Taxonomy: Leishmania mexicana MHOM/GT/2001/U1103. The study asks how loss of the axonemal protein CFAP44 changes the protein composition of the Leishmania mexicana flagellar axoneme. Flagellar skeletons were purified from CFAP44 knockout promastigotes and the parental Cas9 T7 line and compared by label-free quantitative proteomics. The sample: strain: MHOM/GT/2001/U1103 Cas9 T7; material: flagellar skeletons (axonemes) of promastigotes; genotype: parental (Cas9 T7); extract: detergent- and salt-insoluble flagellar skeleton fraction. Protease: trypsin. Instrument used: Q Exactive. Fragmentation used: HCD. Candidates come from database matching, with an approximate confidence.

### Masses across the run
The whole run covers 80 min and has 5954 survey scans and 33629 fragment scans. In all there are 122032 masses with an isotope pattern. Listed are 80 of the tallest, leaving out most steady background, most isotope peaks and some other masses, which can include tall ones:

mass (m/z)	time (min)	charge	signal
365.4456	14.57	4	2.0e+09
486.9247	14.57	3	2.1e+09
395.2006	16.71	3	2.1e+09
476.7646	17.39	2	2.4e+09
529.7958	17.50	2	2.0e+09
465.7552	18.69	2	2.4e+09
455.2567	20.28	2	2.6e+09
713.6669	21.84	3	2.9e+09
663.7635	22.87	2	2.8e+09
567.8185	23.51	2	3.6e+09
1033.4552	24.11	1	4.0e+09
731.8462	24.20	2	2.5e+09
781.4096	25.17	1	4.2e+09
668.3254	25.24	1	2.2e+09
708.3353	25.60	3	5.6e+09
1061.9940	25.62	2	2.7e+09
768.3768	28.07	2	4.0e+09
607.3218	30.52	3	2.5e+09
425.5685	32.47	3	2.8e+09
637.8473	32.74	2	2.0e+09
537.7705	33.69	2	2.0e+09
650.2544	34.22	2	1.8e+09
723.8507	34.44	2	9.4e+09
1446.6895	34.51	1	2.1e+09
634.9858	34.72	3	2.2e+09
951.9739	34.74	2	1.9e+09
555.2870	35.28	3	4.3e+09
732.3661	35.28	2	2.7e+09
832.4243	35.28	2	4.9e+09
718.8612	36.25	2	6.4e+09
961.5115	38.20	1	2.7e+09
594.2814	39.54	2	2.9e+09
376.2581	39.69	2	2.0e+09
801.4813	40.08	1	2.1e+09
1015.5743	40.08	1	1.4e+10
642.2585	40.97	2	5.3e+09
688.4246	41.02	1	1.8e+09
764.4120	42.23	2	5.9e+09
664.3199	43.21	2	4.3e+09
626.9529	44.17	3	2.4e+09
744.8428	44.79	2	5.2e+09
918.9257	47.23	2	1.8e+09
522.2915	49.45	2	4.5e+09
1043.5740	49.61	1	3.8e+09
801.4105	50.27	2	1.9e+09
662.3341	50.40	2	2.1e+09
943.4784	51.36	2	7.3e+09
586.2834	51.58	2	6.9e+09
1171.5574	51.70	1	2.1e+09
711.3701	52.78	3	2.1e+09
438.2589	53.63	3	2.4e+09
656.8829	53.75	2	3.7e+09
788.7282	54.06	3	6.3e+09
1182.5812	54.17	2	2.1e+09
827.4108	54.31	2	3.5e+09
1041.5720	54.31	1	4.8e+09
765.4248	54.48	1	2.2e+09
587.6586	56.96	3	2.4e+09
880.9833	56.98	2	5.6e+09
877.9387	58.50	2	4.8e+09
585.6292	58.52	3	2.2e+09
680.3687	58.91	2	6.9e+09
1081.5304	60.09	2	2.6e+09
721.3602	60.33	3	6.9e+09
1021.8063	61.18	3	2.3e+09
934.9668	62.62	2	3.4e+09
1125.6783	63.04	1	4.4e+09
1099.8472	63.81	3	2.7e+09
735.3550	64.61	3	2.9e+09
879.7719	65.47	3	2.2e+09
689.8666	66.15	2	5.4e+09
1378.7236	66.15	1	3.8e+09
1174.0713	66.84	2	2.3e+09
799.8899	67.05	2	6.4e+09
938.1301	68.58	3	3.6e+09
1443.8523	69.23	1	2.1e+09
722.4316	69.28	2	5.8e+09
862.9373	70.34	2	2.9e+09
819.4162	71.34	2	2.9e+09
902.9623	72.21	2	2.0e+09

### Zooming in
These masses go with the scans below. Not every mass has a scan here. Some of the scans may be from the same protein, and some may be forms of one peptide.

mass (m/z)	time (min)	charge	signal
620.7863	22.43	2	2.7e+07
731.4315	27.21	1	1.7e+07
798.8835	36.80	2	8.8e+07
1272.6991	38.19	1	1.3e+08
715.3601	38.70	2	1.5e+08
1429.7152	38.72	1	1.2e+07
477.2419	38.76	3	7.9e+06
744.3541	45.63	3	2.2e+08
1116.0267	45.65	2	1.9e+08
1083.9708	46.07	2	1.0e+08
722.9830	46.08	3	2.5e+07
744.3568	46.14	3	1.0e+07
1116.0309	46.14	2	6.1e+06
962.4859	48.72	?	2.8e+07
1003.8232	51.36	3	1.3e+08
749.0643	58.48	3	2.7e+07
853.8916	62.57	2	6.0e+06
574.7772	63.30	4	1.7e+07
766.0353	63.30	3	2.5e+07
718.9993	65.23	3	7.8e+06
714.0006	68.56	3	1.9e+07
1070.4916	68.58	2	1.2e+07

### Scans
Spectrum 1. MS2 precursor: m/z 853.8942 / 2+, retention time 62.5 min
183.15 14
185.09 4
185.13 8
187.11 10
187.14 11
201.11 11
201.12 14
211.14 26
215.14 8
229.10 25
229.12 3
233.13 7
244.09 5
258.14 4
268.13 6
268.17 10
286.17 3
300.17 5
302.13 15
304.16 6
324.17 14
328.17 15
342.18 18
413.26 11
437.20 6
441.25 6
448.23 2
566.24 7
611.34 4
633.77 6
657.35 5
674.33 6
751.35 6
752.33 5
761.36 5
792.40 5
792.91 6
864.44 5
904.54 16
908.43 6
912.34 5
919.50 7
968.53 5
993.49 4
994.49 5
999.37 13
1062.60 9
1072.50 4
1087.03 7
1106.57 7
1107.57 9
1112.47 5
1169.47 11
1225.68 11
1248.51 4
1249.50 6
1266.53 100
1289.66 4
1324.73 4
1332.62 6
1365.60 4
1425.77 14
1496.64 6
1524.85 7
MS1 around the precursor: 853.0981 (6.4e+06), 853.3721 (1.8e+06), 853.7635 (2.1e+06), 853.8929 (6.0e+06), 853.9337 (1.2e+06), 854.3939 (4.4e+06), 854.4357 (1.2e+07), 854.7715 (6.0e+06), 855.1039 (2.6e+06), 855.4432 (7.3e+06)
Possible identities: {"LPMVPGLSC[+57.0215]GEEMMR": "99%"}
Source protein: DM10 domain-containing protein (LMXM_27_0870, E9AYY9)
Matched peaks:
183.15 a2
201.11 int(PM-CO)
201.12 int(LS)
211.14 b2
229.10 int(PM)
258.14 int(GLS)
268.17 int(PGL)
324.17 b3-H2O
328.17 int(PMV)
342.18 b3
413.26 a4
437.20 y3
441.25 b4
566.24 y4
633.77 y11++
912.34 y7
994.49 b10-H2O
999.37 y8
1112.47 y9
1169.47 y10
1248.51 y11-H2O
1249.50 y11-NH3
1266.53 y11
1365.60 y12
1496.64 y13

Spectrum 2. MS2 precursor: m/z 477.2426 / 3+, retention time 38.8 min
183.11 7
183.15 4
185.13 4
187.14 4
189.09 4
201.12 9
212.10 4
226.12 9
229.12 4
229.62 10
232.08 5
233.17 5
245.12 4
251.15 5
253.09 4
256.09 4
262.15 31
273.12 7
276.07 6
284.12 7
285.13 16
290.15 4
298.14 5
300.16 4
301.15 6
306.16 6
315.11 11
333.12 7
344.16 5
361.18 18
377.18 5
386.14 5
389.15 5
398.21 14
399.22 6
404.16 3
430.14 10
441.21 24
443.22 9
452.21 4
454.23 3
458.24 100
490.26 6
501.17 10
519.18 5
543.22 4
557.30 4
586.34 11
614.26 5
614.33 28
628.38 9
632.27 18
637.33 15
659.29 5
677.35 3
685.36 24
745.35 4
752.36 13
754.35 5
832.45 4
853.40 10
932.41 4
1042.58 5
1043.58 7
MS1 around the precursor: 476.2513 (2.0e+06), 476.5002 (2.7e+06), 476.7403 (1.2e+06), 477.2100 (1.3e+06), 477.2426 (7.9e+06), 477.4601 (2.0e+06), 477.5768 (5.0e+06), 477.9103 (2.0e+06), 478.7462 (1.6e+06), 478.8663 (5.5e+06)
Possible identities: {"LDC[+57.0215]ATAIAGVPADR": "99%"}
Source protein: DM10 domain-containing protein (LMXM_27_0870, E9AYY9)
Matched peaks:
185.13 int(AI)
201.12 a2
229.12 b2
229.62 y4++
232.08 int(C[+57.0215]A)
273.12 y2-NH3
276.07 int(DC[+57.0215])
284.12 int(PAD)
290.15 y2
315.11 int(C[+57.0215]AT-H2O)
333.12 int(C[+57.0215]AT)
344.16 y3-NH3
361.18 y3
389.15 b3
404.16 int(C[+57.0215]ATA)
441.21 y4-NH3
458.24 y4
543.22 b5-H2O
557.30 y5
614.26 b6-H2O
632.27 b6
685.36 y7
745.35 b7

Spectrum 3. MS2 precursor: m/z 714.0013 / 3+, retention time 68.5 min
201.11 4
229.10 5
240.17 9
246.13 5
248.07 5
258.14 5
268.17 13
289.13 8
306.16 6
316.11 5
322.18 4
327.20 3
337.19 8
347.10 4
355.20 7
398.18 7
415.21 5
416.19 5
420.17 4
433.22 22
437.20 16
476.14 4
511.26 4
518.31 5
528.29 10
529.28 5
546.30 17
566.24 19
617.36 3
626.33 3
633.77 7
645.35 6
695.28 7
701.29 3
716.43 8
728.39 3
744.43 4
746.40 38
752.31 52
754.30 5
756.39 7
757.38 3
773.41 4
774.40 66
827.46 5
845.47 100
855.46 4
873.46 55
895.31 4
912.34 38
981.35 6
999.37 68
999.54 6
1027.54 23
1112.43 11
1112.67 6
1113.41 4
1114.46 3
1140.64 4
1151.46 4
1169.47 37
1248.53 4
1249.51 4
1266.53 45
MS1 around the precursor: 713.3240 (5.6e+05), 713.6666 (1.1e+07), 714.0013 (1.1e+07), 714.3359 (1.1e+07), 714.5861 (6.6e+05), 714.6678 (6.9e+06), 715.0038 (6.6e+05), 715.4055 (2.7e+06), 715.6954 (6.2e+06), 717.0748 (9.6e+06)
Possible identities: {"EFRLPMVPGLSC[+57.0215]GEEMMR isolated at M+1": "99%"}
Source protein: DM10 domain-containing protein (LMXM_27_0870, E9AYY9)
Matched peaks:
201.11 int(PM-CO)
229.10 int(PM)
248.07 int(SC[+57.0215])
258.14 int(GLS)
268.17 int(PGL)
289.13 y2-NH3
306.16 y2
316.11 int(GEE)
322.18 b5++
347.10 int(C[+57.0215]GE)
355.20 int(PGLS)
415.21 b3-H2O
416.19 b3-NH3
420.17 y3-NH3
433.22 b3
437.20 y3
476.14 int(C[+57.0215]GEE)
518.31 a4
528.29 b4-H2O
546.30 b4
566.24 y4
626.33 b5-NH3
633.77 y11++
695.28 y5
746.40 a6
752.31 y6
756.39 b6-H2O
774.40 b6
845.47 a7
855.46 b7-H2O
873.46 b7
895.31 y7-NH3
912.34 y7
981.35 y8-H2O
999.37 y8
999.54 a9
1027.54 b9
1151.46 y10-H2O
1169.47 y10
1266.53 y11

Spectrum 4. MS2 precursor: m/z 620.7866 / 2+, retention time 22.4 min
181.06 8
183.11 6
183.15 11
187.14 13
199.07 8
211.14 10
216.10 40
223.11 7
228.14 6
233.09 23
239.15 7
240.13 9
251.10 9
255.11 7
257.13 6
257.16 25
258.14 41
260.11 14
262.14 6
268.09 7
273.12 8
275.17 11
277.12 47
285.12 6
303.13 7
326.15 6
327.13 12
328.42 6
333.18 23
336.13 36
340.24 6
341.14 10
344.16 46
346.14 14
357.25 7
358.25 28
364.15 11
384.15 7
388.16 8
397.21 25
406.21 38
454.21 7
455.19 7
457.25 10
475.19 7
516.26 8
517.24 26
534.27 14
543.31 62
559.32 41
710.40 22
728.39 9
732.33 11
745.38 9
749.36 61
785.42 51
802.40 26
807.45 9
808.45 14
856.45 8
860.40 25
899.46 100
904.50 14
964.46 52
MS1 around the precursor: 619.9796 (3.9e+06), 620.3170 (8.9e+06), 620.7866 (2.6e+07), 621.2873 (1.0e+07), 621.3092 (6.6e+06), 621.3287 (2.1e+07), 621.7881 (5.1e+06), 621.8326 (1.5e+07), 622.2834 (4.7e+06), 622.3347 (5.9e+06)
Possible identities: {"[+42.0106]-AYSQSQQMQK": "99%"}
Source protein: DM10 domain-containing protein (LMXM_27_0870, E9AYY9)
Matched peaks:
257.16 y2-H2O
258.14 y2-NH3
275.17 y2
277.12 b2
285.12 int(SQS-H2O)
303.13 int(SQS)
326.15 int(QSQ-H2O)
344.16 int(QSQ)
346.14 b3-H2O
364.15 b3
388.16 int(QQM)
406.21 y3
475.19 int(SQQM)
516.26 y4-H2O
517.24 y4-NH3
534.27 y4
732.33 y6-NH3
749.36 y6
860.40 y7-NH3
964.46 y8
Apparently also in the isolation window: ITGNAGGGAPLADK/2 at m/z 621.33, with y2 262.14, y3 333.18, y5 543.31, y8 728.39, y9 785.42, y10 856.45

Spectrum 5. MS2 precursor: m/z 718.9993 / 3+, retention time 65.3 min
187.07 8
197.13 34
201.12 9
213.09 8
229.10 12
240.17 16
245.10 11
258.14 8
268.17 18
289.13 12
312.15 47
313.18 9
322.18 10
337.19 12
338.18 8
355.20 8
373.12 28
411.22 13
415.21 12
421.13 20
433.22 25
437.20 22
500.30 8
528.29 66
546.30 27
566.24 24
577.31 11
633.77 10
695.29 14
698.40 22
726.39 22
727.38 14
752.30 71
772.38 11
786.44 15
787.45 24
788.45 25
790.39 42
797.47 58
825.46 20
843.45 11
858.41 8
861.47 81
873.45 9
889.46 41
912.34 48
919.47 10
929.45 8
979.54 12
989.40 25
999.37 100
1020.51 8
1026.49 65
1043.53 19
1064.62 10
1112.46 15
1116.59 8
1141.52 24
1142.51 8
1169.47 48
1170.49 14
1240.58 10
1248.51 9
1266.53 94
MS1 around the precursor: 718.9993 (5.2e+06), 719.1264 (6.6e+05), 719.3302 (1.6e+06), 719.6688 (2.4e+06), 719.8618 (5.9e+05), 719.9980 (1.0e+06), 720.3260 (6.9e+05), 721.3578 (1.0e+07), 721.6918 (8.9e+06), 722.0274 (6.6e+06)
Relative to scan 1, the neutral mass is about 448.20 Da heavier. Shared peaks include scan 1's y3, y4, y7, y8, y9, y10, y11 and y11++. Moved by the same mass: scan 1's b3 to 790.39 (b6 here), b4 to 889.46 (b7 here).
Possible identities: {"EFRLPM[+15.9949]VPGLSC[+57.0215]GEEMMR": "99%"}
Source protein: DM10 domain-containing protein (LMXM_27_0870, E9AYY9)
Matched peaks:
187.07 int(GE)
197.13 int(VP)
201.12 int(LS)
245.10 int(PM[+15.9949])
258.14 int(GLS)
268.17 int(PGL)
289.13 y2-NH3
313.18 b5-H2O++
322.18 b5++
355.20 int(PGLS)
415.21 b3-H2O
433.22 b3
437.20 y3
528.29 b4-H2O
546.30 b4
566.24 y4
633.77 y11++
695.29 y5
726.39 b6-CH4SO
752.30 y6
772.38 b6-H2O
790.39 b6
825.46 b7-CH4SO
861.47 a7
889.46 b7
912.34 y7
979.54 b9-CH4SO
999.37 y8
1043.53 b9
1112.46 y9
1169.47 y10
1248.51 y11-H2O
1266.53 y11

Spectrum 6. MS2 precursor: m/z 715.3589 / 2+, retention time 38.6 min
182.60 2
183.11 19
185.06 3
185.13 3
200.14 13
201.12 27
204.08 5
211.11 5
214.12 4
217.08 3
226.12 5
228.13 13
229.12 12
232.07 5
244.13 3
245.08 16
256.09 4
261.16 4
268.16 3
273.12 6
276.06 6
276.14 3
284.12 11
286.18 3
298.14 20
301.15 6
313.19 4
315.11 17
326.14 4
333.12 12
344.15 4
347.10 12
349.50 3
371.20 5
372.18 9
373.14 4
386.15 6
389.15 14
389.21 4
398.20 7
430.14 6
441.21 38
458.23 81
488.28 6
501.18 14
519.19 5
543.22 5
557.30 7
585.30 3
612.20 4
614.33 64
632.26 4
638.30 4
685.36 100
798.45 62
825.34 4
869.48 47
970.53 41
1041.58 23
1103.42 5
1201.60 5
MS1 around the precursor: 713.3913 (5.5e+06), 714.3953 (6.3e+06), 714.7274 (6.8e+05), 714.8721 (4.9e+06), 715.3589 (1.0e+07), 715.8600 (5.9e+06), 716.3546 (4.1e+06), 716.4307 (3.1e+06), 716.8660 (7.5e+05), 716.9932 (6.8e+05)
The same neutral mass as scan 2, in a different charge state and at about the same time. The peaks in common include that scan's b2, b3, b6, y4, y5 and y7.
Possible identities: {"LDC[+57.0215]ATAIAGVPADR": "99%"}
Source protein: DM10 domain-containing protein (LMXM_27_0870, E9AYY9)
Matched peaks:
185.13 int(AI)
201.12 a2
204.08 int(C[+57.0215]A-CO)
211.11 b2-H2O
226.12 int(ATA-H2O)
228.13 int(AGV)
229.12 b2
232.07 int(C[+57.0215]A)
244.13 int(ATA)
268.16 int(VPA)
273.12 y2-NH3
276.06 int(DC[+57.0215])
284.12 int(PAD)
286.18 int(TAI)
313.19 int(AIAG)
315.11 int(C[+57.0215]AT-H2O)
333.12 int(C[+57.0215]AT)
344.15 y3-NH3
347.10 int(DC[+57.0215]A)
389.15 b3
441.21 y4-NH3
458.23 y4
543.22 b5-H2O
557.30 y5
614.33 y6
632.26 b6
685.36 y7
798.45 y8
869.48 y9
970.53 y10
1041.58 y11
1201.60 y12

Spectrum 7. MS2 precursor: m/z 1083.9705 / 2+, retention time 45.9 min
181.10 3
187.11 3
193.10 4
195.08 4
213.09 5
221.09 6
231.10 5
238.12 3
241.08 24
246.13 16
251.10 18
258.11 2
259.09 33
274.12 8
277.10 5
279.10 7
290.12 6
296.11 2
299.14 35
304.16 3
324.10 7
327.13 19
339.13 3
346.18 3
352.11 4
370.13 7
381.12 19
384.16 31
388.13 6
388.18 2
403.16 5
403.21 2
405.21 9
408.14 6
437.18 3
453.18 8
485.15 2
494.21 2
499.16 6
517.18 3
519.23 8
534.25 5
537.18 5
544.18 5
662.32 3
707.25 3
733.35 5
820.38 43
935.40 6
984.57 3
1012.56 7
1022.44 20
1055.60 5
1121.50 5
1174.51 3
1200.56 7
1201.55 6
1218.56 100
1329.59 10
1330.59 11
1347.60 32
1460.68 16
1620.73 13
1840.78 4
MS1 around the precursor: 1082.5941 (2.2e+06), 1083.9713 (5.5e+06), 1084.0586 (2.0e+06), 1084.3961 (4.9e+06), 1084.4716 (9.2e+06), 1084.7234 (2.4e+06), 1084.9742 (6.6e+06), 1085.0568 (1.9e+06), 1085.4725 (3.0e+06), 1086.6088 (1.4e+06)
Possible identities: {"YYGYC[+57.0215]IEPVSDSAQETER": "99%"}
Source protein: DM10 domain-containing protein (LMXM_27_0870, E9AYY9)
Matched peaks:
187.11 int(VS)
193.10 int(YG-CO)
213.09 int(ET-H2O)
221.09 int(YG)
231.10 int(ET)
246.13 int(C[+57.0215]I-CO)
258.11 int(QE)
274.12 int(C[+57.0215]I)
296.11 int(YC[+57.0215]-CO)
299.14 a2
304.16 y2
324.10 int(YC[+57.0215])
327.13 b2
381.12 int(GYC[+57.0215])
384.16 b3
388.18 y3-NH3
403.16 int(C[+57.0215]IE)
405.21 y3
437.18 int(YC[+57.0215]I)
494.21 int(GYC[+57.0215]I)
534.25 y4
544.18 int(YGYC[+57.0215])
662.32 y5
707.25 b5
733.35 y6
820.38 y7
935.40 y8
1022.44 y9
1121.50 y10
1218.56 y11
1329.59 y12-H2O
1330.59 y12-H2O M+1
1347.60 y12
1460.68 y13
1620.73 y14
1840.78 y16

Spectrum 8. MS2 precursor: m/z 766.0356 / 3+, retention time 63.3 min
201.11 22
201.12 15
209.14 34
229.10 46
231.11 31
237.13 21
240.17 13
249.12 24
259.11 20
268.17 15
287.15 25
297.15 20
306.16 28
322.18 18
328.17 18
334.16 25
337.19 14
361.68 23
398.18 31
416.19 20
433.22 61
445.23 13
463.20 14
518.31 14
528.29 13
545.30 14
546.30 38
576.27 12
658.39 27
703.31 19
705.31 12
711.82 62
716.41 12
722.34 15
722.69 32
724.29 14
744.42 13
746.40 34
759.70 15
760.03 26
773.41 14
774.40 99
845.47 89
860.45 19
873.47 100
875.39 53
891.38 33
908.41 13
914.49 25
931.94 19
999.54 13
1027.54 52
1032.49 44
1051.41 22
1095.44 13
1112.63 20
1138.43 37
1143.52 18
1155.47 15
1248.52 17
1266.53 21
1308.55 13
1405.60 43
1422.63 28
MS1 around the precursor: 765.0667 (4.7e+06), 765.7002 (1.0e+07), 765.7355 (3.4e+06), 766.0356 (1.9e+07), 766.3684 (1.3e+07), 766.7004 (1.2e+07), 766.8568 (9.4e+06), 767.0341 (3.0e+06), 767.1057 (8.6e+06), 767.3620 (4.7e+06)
Possible identities: {"EFRLPMVPGLSC[+57.0215]GEEMMRR isolated at M+1": "99%"}
Source protein: DM10 domain-containing protein (LMXM_27_0870, E9AYY9)
Matched peaks:
201.11 int(PM-CO)
201.12 int(LS)
229.10 int(PM)
249.12 a2
259.11 b2-H2O
268.17 int(PGL)
297.15 y4++
322.18 b5++
328.17 int(PMV)
361.68 y5++
416.19 b3-NH3
433.22 b3
445.23 y3-NH3
518.31 a4
528.29 b4-H2O
546.30 b4
576.27 y4-NH3
703.31 y12-NH3++
705.31 y5-NH3
711.82 y12++
722.34 y5
722.69 y18+++
746.40 a6
759.70 precursor-H2O+++
760.03 precursor-H2O+++ M+1
774.40 b6
845.47 a7
873.47 b7
875.39 y15++
891.38 y7-NH3
908.41 y7
931.94 y16++
999.54 a9
1027.54 b9
1051.41 y8-NH3
1138.43 y9-NH3
1155.47 y9
1308.55 y11-NH3
1405.60 y12-NH3
1422.63 y12

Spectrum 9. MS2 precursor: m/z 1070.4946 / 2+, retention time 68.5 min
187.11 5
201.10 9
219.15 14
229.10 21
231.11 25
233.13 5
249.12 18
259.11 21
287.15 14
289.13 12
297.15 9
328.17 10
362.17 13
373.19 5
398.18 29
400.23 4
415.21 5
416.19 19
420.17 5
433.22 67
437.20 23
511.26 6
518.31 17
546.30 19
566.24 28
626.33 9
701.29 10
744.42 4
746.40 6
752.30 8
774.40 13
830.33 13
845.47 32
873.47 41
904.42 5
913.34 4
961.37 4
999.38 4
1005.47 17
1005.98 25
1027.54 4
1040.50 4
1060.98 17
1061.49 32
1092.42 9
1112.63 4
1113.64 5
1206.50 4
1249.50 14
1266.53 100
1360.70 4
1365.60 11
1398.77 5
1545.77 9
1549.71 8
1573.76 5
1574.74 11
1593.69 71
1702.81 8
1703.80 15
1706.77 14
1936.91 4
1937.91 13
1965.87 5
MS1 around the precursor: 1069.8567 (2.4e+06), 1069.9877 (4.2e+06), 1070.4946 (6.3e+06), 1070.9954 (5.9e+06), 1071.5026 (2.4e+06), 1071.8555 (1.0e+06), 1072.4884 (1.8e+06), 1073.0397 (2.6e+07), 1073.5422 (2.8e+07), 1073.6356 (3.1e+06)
Possible identities: {"EFRLPMVPGLSC[+57.0215]GEEMMR isolated at M+1": "99%"}
Source protein: DM10 domain-containing protein (LMXM_27_0870, E9AYY9)
Matched peaks:
201.10 int(PM-CO)
229.10 int(PM)
249.12 a2
259.11 b2-H2O
289.13 y2-NH3
328.17 int(PMV)
415.21 b3-H2O
416.19 b3-NH3
420.17 y3-NH3
433.22 b3
437.20 y3
518.31 a4
546.30 b4
566.24 y4
626.33 b5-NH3
746.40 a6
752.30 y6
774.40 b6
845.47 a7
873.47 b7
999.38 y8
1005.47 y17++
1005.98 y17++ M+1
1027.54 b9
1060.98 precursor-H2O++
1061.49 precursor-NH3++
1249.50 y11-NH3
1266.53 y11
1365.60 y12
1573.76 b14
1593.69 y14
1702.81 b15
1703.80 b15 M+1
1706.77 y15

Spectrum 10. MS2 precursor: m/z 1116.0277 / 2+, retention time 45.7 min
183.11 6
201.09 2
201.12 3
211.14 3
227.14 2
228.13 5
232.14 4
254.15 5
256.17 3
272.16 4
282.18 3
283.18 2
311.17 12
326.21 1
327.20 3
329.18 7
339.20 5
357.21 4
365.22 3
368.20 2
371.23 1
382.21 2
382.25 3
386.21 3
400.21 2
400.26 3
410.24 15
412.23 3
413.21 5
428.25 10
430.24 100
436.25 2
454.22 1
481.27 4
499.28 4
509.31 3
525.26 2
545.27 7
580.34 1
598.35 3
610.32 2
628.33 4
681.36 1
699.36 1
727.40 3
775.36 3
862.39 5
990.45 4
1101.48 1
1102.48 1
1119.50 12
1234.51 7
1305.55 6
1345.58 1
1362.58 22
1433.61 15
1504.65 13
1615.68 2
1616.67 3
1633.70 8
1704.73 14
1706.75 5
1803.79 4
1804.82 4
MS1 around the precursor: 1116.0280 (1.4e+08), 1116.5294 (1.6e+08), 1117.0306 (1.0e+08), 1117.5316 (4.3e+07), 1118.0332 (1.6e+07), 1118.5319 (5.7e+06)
Possible identities: {"GVVTAVAEAAGADEQSTEDPTGR": "99%"}
Source protein: DM10 domain-containing protein (LMXM_27_0870, E9AYY9)
Matched peaks:
183.11 int(VT-H2O)
201.09 int(AE)
201.12 int(VT)
232.14 y2
254.15 int(VTA-H2O)
256.17 b3
272.16 int(VTA)
339.20 b4-H2O
357.21 b4
371.23 int(VVTA)
400.26 a5
410.24 b5-H2O
412.23 y4-H2O
413.21 y4-NH3
428.25 b5
430.24 y4
509.31 b6-H2O
545.27 y5
580.34 b7-H2O
598.35 b7
727.40 b8
775.36 y7
862.39 y8
990.45 y9
1101.48 y10-H2O
1102.48 y10-H2O M+1
1119.50 y10
1234.51 y11
1305.55 y12
1362.58 y13
1433.61 y14
1504.65 y15
1615.68 y16-H2O
1616.67 y16-NH3
1633.70 y16
1704.73 y17
1803.79 y18

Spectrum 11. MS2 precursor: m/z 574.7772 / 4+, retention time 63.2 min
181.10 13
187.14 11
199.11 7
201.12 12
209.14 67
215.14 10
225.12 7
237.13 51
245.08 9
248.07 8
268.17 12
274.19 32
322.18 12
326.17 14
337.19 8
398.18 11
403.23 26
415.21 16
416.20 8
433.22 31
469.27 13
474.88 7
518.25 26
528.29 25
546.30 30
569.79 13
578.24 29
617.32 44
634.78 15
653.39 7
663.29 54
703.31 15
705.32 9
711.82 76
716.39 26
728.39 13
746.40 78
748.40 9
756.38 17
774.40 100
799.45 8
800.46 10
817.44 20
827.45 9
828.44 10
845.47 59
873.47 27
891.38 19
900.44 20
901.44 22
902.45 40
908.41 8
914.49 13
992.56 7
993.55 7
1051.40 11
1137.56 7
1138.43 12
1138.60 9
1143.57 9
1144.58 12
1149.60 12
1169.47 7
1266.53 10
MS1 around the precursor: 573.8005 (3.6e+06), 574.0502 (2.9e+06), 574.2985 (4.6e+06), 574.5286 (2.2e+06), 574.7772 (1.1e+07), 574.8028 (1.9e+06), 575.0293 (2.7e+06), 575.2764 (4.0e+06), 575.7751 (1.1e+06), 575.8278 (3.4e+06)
Possible identities: {"EFRLPMVPGLSC[+57.0215]GEEMMRR isolated at M+1": "99%"}
Source protein: DM10 domain-containing protein (LMXM_27_0870, E9AYY9)
Matched peaks:
268.17 int(PGL)
322.18 b5++
415.21 b3-H2O
416.20 b3-NH3
433.22 b3
474.88 y12+++
528.29 b4-H2O
546.30 b4
578.24 y9++
634.78 y10++
663.29 y11++
703.31 y12-NH3++
705.32 y5-NH3
711.82 y12++
746.40 a6
756.38 b6-H2O
774.40 b6
845.47 a7
873.47 b7
891.38 y7-NH3
908.41 y7
1051.40 y8-NH3
1138.43 y9-NH3

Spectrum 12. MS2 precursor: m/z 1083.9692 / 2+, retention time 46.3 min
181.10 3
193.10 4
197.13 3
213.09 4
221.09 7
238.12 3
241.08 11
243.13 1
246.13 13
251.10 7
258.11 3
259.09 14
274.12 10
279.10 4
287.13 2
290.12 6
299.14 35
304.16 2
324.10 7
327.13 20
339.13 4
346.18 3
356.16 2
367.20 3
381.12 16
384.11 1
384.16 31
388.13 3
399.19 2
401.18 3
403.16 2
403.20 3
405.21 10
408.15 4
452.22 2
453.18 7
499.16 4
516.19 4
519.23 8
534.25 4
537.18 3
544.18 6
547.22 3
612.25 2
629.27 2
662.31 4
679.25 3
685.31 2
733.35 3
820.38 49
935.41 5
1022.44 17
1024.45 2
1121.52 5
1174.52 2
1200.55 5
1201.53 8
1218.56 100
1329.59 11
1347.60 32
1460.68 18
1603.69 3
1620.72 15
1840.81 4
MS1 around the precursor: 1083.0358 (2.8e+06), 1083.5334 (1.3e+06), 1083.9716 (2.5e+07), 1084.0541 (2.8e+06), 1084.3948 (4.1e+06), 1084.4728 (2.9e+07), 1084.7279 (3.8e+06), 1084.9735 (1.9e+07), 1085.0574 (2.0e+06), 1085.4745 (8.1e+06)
Same precursor as scan 7 and at about the same time. Shared peaks include scan 7's y7, y8, y9, y11, y12, y13, y14 and y16.
Possible identities: {"YYGYC[+57.0215]IEPVSDSAQETER": "99%"}
Source protein: DM10 domain-containing protein (LMXM_27_0870, E9AYY9)
Matched peaks:
193.10 int(YG-CO)
197.13 int(PV)
221.09 int(YG)
243.13 int(IE)
246.13 int(C[+57.0215]I-CO)
258.11 int(QE)
274.12 int(C[+57.0215]I)
287.13 y2-NH3
299.14 a2
304.16 y2
324.10 int(YC[+57.0215])
327.13 b2
356.16 a3
381.12 int(GYC[+57.0215])
384.16 b3
399.19 int(PVSD)
405.21 y3
534.25 y4
544.18 int(YGYC[+57.0215])
547.22 b4
662.31 y5
733.35 y6
820.38 y7
935.41 y8
1022.44 y9
1200.55 y11-H2O
1201.53 y11-NH3
1218.56 y11
1329.59 y12-H2O
1347.60 y12
1460.68 y13
1603.69 y14-NH3
1620.72 y14
1840.81 y16

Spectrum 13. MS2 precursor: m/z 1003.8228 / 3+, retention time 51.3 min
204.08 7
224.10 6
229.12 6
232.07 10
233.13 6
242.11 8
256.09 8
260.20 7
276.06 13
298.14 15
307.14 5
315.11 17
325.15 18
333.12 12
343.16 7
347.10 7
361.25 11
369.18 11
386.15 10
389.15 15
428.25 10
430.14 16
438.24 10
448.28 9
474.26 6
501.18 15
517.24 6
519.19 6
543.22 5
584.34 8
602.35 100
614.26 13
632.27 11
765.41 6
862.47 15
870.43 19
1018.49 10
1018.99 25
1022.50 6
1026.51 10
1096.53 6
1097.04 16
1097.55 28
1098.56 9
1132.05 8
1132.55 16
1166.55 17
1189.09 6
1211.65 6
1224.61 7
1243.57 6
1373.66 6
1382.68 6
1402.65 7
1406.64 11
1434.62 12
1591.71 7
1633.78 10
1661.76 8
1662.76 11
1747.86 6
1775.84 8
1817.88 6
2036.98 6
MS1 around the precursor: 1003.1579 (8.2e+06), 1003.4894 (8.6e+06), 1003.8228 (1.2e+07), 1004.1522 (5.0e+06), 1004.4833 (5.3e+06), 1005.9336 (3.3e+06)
Possible identities: {"LDC[+57.0215]ATAIAGVPADRTLTDGSC[+57.0215]PYPGSTLK isolated at M+2": "99%"}
Source protein: DM10 domain-containing protein (LMXM_27_0870, E9AYY9)
Matched peaks:
224.10 int(PGS-H2O)
229.12 b2
242.11 int(PGS)
260.20 y2
315.11 int(C[+57.0215]AT-H2O)
333.12 int(C[+57.0215]AT)
343.16 int(PGST)
347.10 int(DC[+57.0215]A)
361.25 y3
389.15 b3
448.28 y4
543.22 b5-H2O
584.34 y6-H2O
602.35 y6
614.26 b6-H2O
632.27 b6
765.41 y7
862.47 y8
1018.49 y19++
1018.99 y19++ M+1
1022.50 y9
1096.53 y21++
1132.05 y22++
1132.55 y22++ M+1
1166.55 y11
1243.57 b24-NH3++

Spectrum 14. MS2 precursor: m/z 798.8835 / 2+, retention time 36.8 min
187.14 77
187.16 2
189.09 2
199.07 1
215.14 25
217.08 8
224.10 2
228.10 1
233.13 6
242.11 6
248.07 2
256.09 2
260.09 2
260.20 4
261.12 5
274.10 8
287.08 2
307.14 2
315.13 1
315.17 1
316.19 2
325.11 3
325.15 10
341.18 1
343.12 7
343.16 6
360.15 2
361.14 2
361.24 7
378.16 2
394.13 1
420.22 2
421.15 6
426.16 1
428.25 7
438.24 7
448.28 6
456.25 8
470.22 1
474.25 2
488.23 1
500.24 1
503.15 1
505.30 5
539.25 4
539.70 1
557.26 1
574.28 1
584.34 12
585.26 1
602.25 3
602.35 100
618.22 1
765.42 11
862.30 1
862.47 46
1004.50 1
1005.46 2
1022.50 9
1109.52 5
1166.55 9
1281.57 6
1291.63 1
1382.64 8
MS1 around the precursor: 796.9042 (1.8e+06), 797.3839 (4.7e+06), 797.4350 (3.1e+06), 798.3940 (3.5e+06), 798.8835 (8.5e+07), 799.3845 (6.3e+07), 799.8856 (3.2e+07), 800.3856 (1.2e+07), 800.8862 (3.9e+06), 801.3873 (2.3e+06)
Possible identities: {"TLTDGSC[+57.0215]PYPGSTLK": "99%"}
Source protein: DM10 domain-containing protein (LMXM_27_0870, E9AYY9)
Matched peaks:
187.14 a2
189.09 int(ST)
199.07 int(TD-H2O)
215.14 b2
217.08 int(TD)
224.10 int(PGS-H2O)
233.13 int(PY-CO)
242.11 int(PGS)
248.07 int(SC[+57.0215])
256.09 int(TDG-H2O)
260.09 int(DGS)
260.20 y2
261.12 int(PY)
274.10 int(TDG)
316.19 b3
343.16 int(PGST)
361.14 int(TDGS)
361.24 y3
421.15 int(C[+57.0215]PY)
448.28 y4
456.25 int(PGSTL)
488.23 b5
505.30 y5
557.26 b6-H2O
584.34 y6-H2O
602.35 y6
765.42 y7
862.47 y8
1022.50 y9
1109.52 y10
1166.55 y11
1281.57 y12

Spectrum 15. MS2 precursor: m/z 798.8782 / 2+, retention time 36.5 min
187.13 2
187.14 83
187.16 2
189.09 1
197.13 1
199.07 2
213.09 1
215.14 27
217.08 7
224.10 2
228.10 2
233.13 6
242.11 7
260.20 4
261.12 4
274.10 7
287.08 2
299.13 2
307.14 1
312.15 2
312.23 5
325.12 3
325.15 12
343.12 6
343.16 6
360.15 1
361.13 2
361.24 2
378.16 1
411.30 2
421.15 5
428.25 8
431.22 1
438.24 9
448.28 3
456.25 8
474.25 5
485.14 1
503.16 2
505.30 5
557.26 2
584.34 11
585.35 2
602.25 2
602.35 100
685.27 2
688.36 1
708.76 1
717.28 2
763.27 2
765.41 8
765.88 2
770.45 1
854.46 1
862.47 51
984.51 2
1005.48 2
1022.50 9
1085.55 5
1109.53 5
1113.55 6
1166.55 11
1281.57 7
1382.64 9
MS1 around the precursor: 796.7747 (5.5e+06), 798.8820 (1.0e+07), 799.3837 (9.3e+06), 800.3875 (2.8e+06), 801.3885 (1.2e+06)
The same precursor as scan 14 and at about the same time. Shared peaks include scan 14's y5, y6, y7, y8, y9, y10, y11 and y12.
Possible identities: {"TLTDGSC[+57.0215]PYPGSTLK": "90%"}
Source protein: DM10 domain-containing protein (LMXM_27_0870, E9AYY9)
Matched peaks:
187.14 a2
189.09 int(ST)
197.13 b2-H2O
199.07 int(TD-H2O)
215.14 b2
217.08 int(TD)
224.10 int(PGS-H2O)
233.13 int(PY-CO)
242.11 int(PGS)
260.20 y2
261.12 int(PY)
274.10 int(TDG)
343.16 int(PGST)
361.13 int(TDGS)
361.24 y3
421.15 int(C[+57.0215]PY)
431.22 b4
448.28 y4
456.25 int(PGSTL)
505.30 y5
557.26 b6-H2O
584.34 y6-H2O
602.35 y6
765.41 y7
862.47 y8
1005.48 y9-NH3
1022.50 y9
1109.53 y10
1166.55 y11
1281.57 y12
1382.64 y13

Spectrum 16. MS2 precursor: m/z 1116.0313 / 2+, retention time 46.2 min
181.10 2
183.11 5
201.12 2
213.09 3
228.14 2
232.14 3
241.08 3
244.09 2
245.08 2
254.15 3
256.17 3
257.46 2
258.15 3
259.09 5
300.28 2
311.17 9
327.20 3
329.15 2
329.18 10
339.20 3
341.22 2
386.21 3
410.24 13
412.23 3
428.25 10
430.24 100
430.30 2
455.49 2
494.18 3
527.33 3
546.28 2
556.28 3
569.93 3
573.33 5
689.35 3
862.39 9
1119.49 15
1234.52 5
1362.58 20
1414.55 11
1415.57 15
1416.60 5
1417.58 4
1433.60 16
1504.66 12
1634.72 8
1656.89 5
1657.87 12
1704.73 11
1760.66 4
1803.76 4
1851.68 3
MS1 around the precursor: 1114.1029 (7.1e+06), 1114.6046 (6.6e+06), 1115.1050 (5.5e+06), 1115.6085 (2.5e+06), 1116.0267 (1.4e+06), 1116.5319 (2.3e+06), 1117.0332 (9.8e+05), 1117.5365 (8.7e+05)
Same precursor as scan 10 and at about the same time. The peaks in common include scan 10's y4, y8, y10, y11, y13, y14, y15 and y17.
Possible identities: {"GVVTAVAEAAGADEQSTEDPTGR": "99%"}
Source protein: DM10 domain-containing protein (LMXM_27_0870, E9AYY9)
Matched peaks:
183.11 int(VT-H2O)
201.12 int(VT)
213.09 int(DP)
232.14 y2
244.09 int(GAD)
245.08 int(DE)
256.17 b3
329.15 int(EAAG)
339.20 b4-H2O
410.24 b5-H2O
412.23 y4-H2O
428.25 b5
430.24 y4
527.33 b6
862.39 y8
1119.49 y10
1234.52 y11
1362.58 y13
1416.60 y14-NH3
1433.60 y14
1504.66 y15
1704.73 y17

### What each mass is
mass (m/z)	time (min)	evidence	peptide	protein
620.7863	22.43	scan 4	[+42.0106]-AYSQSQQMQK	DM10 domain-containing protein (E9AYY9)
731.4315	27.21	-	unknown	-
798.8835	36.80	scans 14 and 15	TLTDGSC[+57.0215]PYPGSTLK	DM10 domain-containing protein (E9AYY9)
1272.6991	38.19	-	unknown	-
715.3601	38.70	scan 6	LDC[+57.0215]ATAIAGVPADR	DM10 domain-containing protein (E9AYY9)
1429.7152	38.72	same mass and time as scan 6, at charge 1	LDC[+57.0215]ATAIAGVPADR	DM10 domain-containing protein (E9AYY9)
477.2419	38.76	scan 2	LDC[+57.0215]ATAIAGVPADR	DM10 domain-containing protein (E9AYY9)
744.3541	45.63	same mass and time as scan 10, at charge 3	GVVTAVAEAAGADEQSTEDPTGR	DM10 domain-containing protein (E9AYY9)
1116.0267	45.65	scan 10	GVVTAVAEAAGADEQSTEDPTGR	DM10 domain-containing protein (E9AYY9)
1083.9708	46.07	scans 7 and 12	YYGYC[+57.0215]IEPVSDSAQETER	DM10 domain-containing protein (E9AYY9)
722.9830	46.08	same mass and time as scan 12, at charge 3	YYGYC[+57.0215]IEPVSDSAQETER	DM10 domain-containing protein (E9AYY9)
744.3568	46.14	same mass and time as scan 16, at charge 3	GVVTAVAEAAGADEQSTEDPTGR	DM10 domain-containing protein (E9AYY9)
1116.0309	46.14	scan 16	GVVTAVAEAAGADEQSTEDPTGR	DM10 domain-containing protein (E9AYY9)
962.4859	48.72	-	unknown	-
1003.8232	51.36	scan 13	LDC[+57.0215]ATAIAGVPADRTLTDGSC[+57.0215]PYPGSTLK isolated at M+2	DM10 domain-containing protein (E9AYY9)
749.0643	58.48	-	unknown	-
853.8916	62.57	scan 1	LPMVPGLSC[+57.0215]GEEMMR	DM10 domain-containing protein (E9AYY9)
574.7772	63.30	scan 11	EFRLPMVPGLSC[+57.0215]GEEMMRR isolated at M+1	DM10 domain-containing protein (E9AYY9)
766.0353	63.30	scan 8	EFRLPMVPGLSC[+57.0215]GEEMMRR isolated at M+1	DM10 domain-containing protein (E9AYY9)
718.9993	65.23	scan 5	EFRLPM[+15.9949]VPGLSC[+57.0215]GEEMMR	DM10 domain-containing protein (E9AYY9)
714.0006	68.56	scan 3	EFRLPMVPGLSC[+57.0215]GEEMMR isolated at M+1	DM10 domain-containing protein (E9AYY9)
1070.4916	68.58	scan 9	EFRLPMVPGLSC[+57.0215]GEEMMR isolated at M+1	DM10 domain-containing protein (E9AYY9)

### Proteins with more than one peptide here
- Scans 1, 2, 3, 4, 5, 6, 7, 8, 9, 10, 11, 12, 13, 14, 15 and 16: 9 peptides of DM10 domain-containing protein (LMXM_27_0870, E9AYY9). These scans cover residues 2-30, 42-93 and 97-114 of its 756 residues.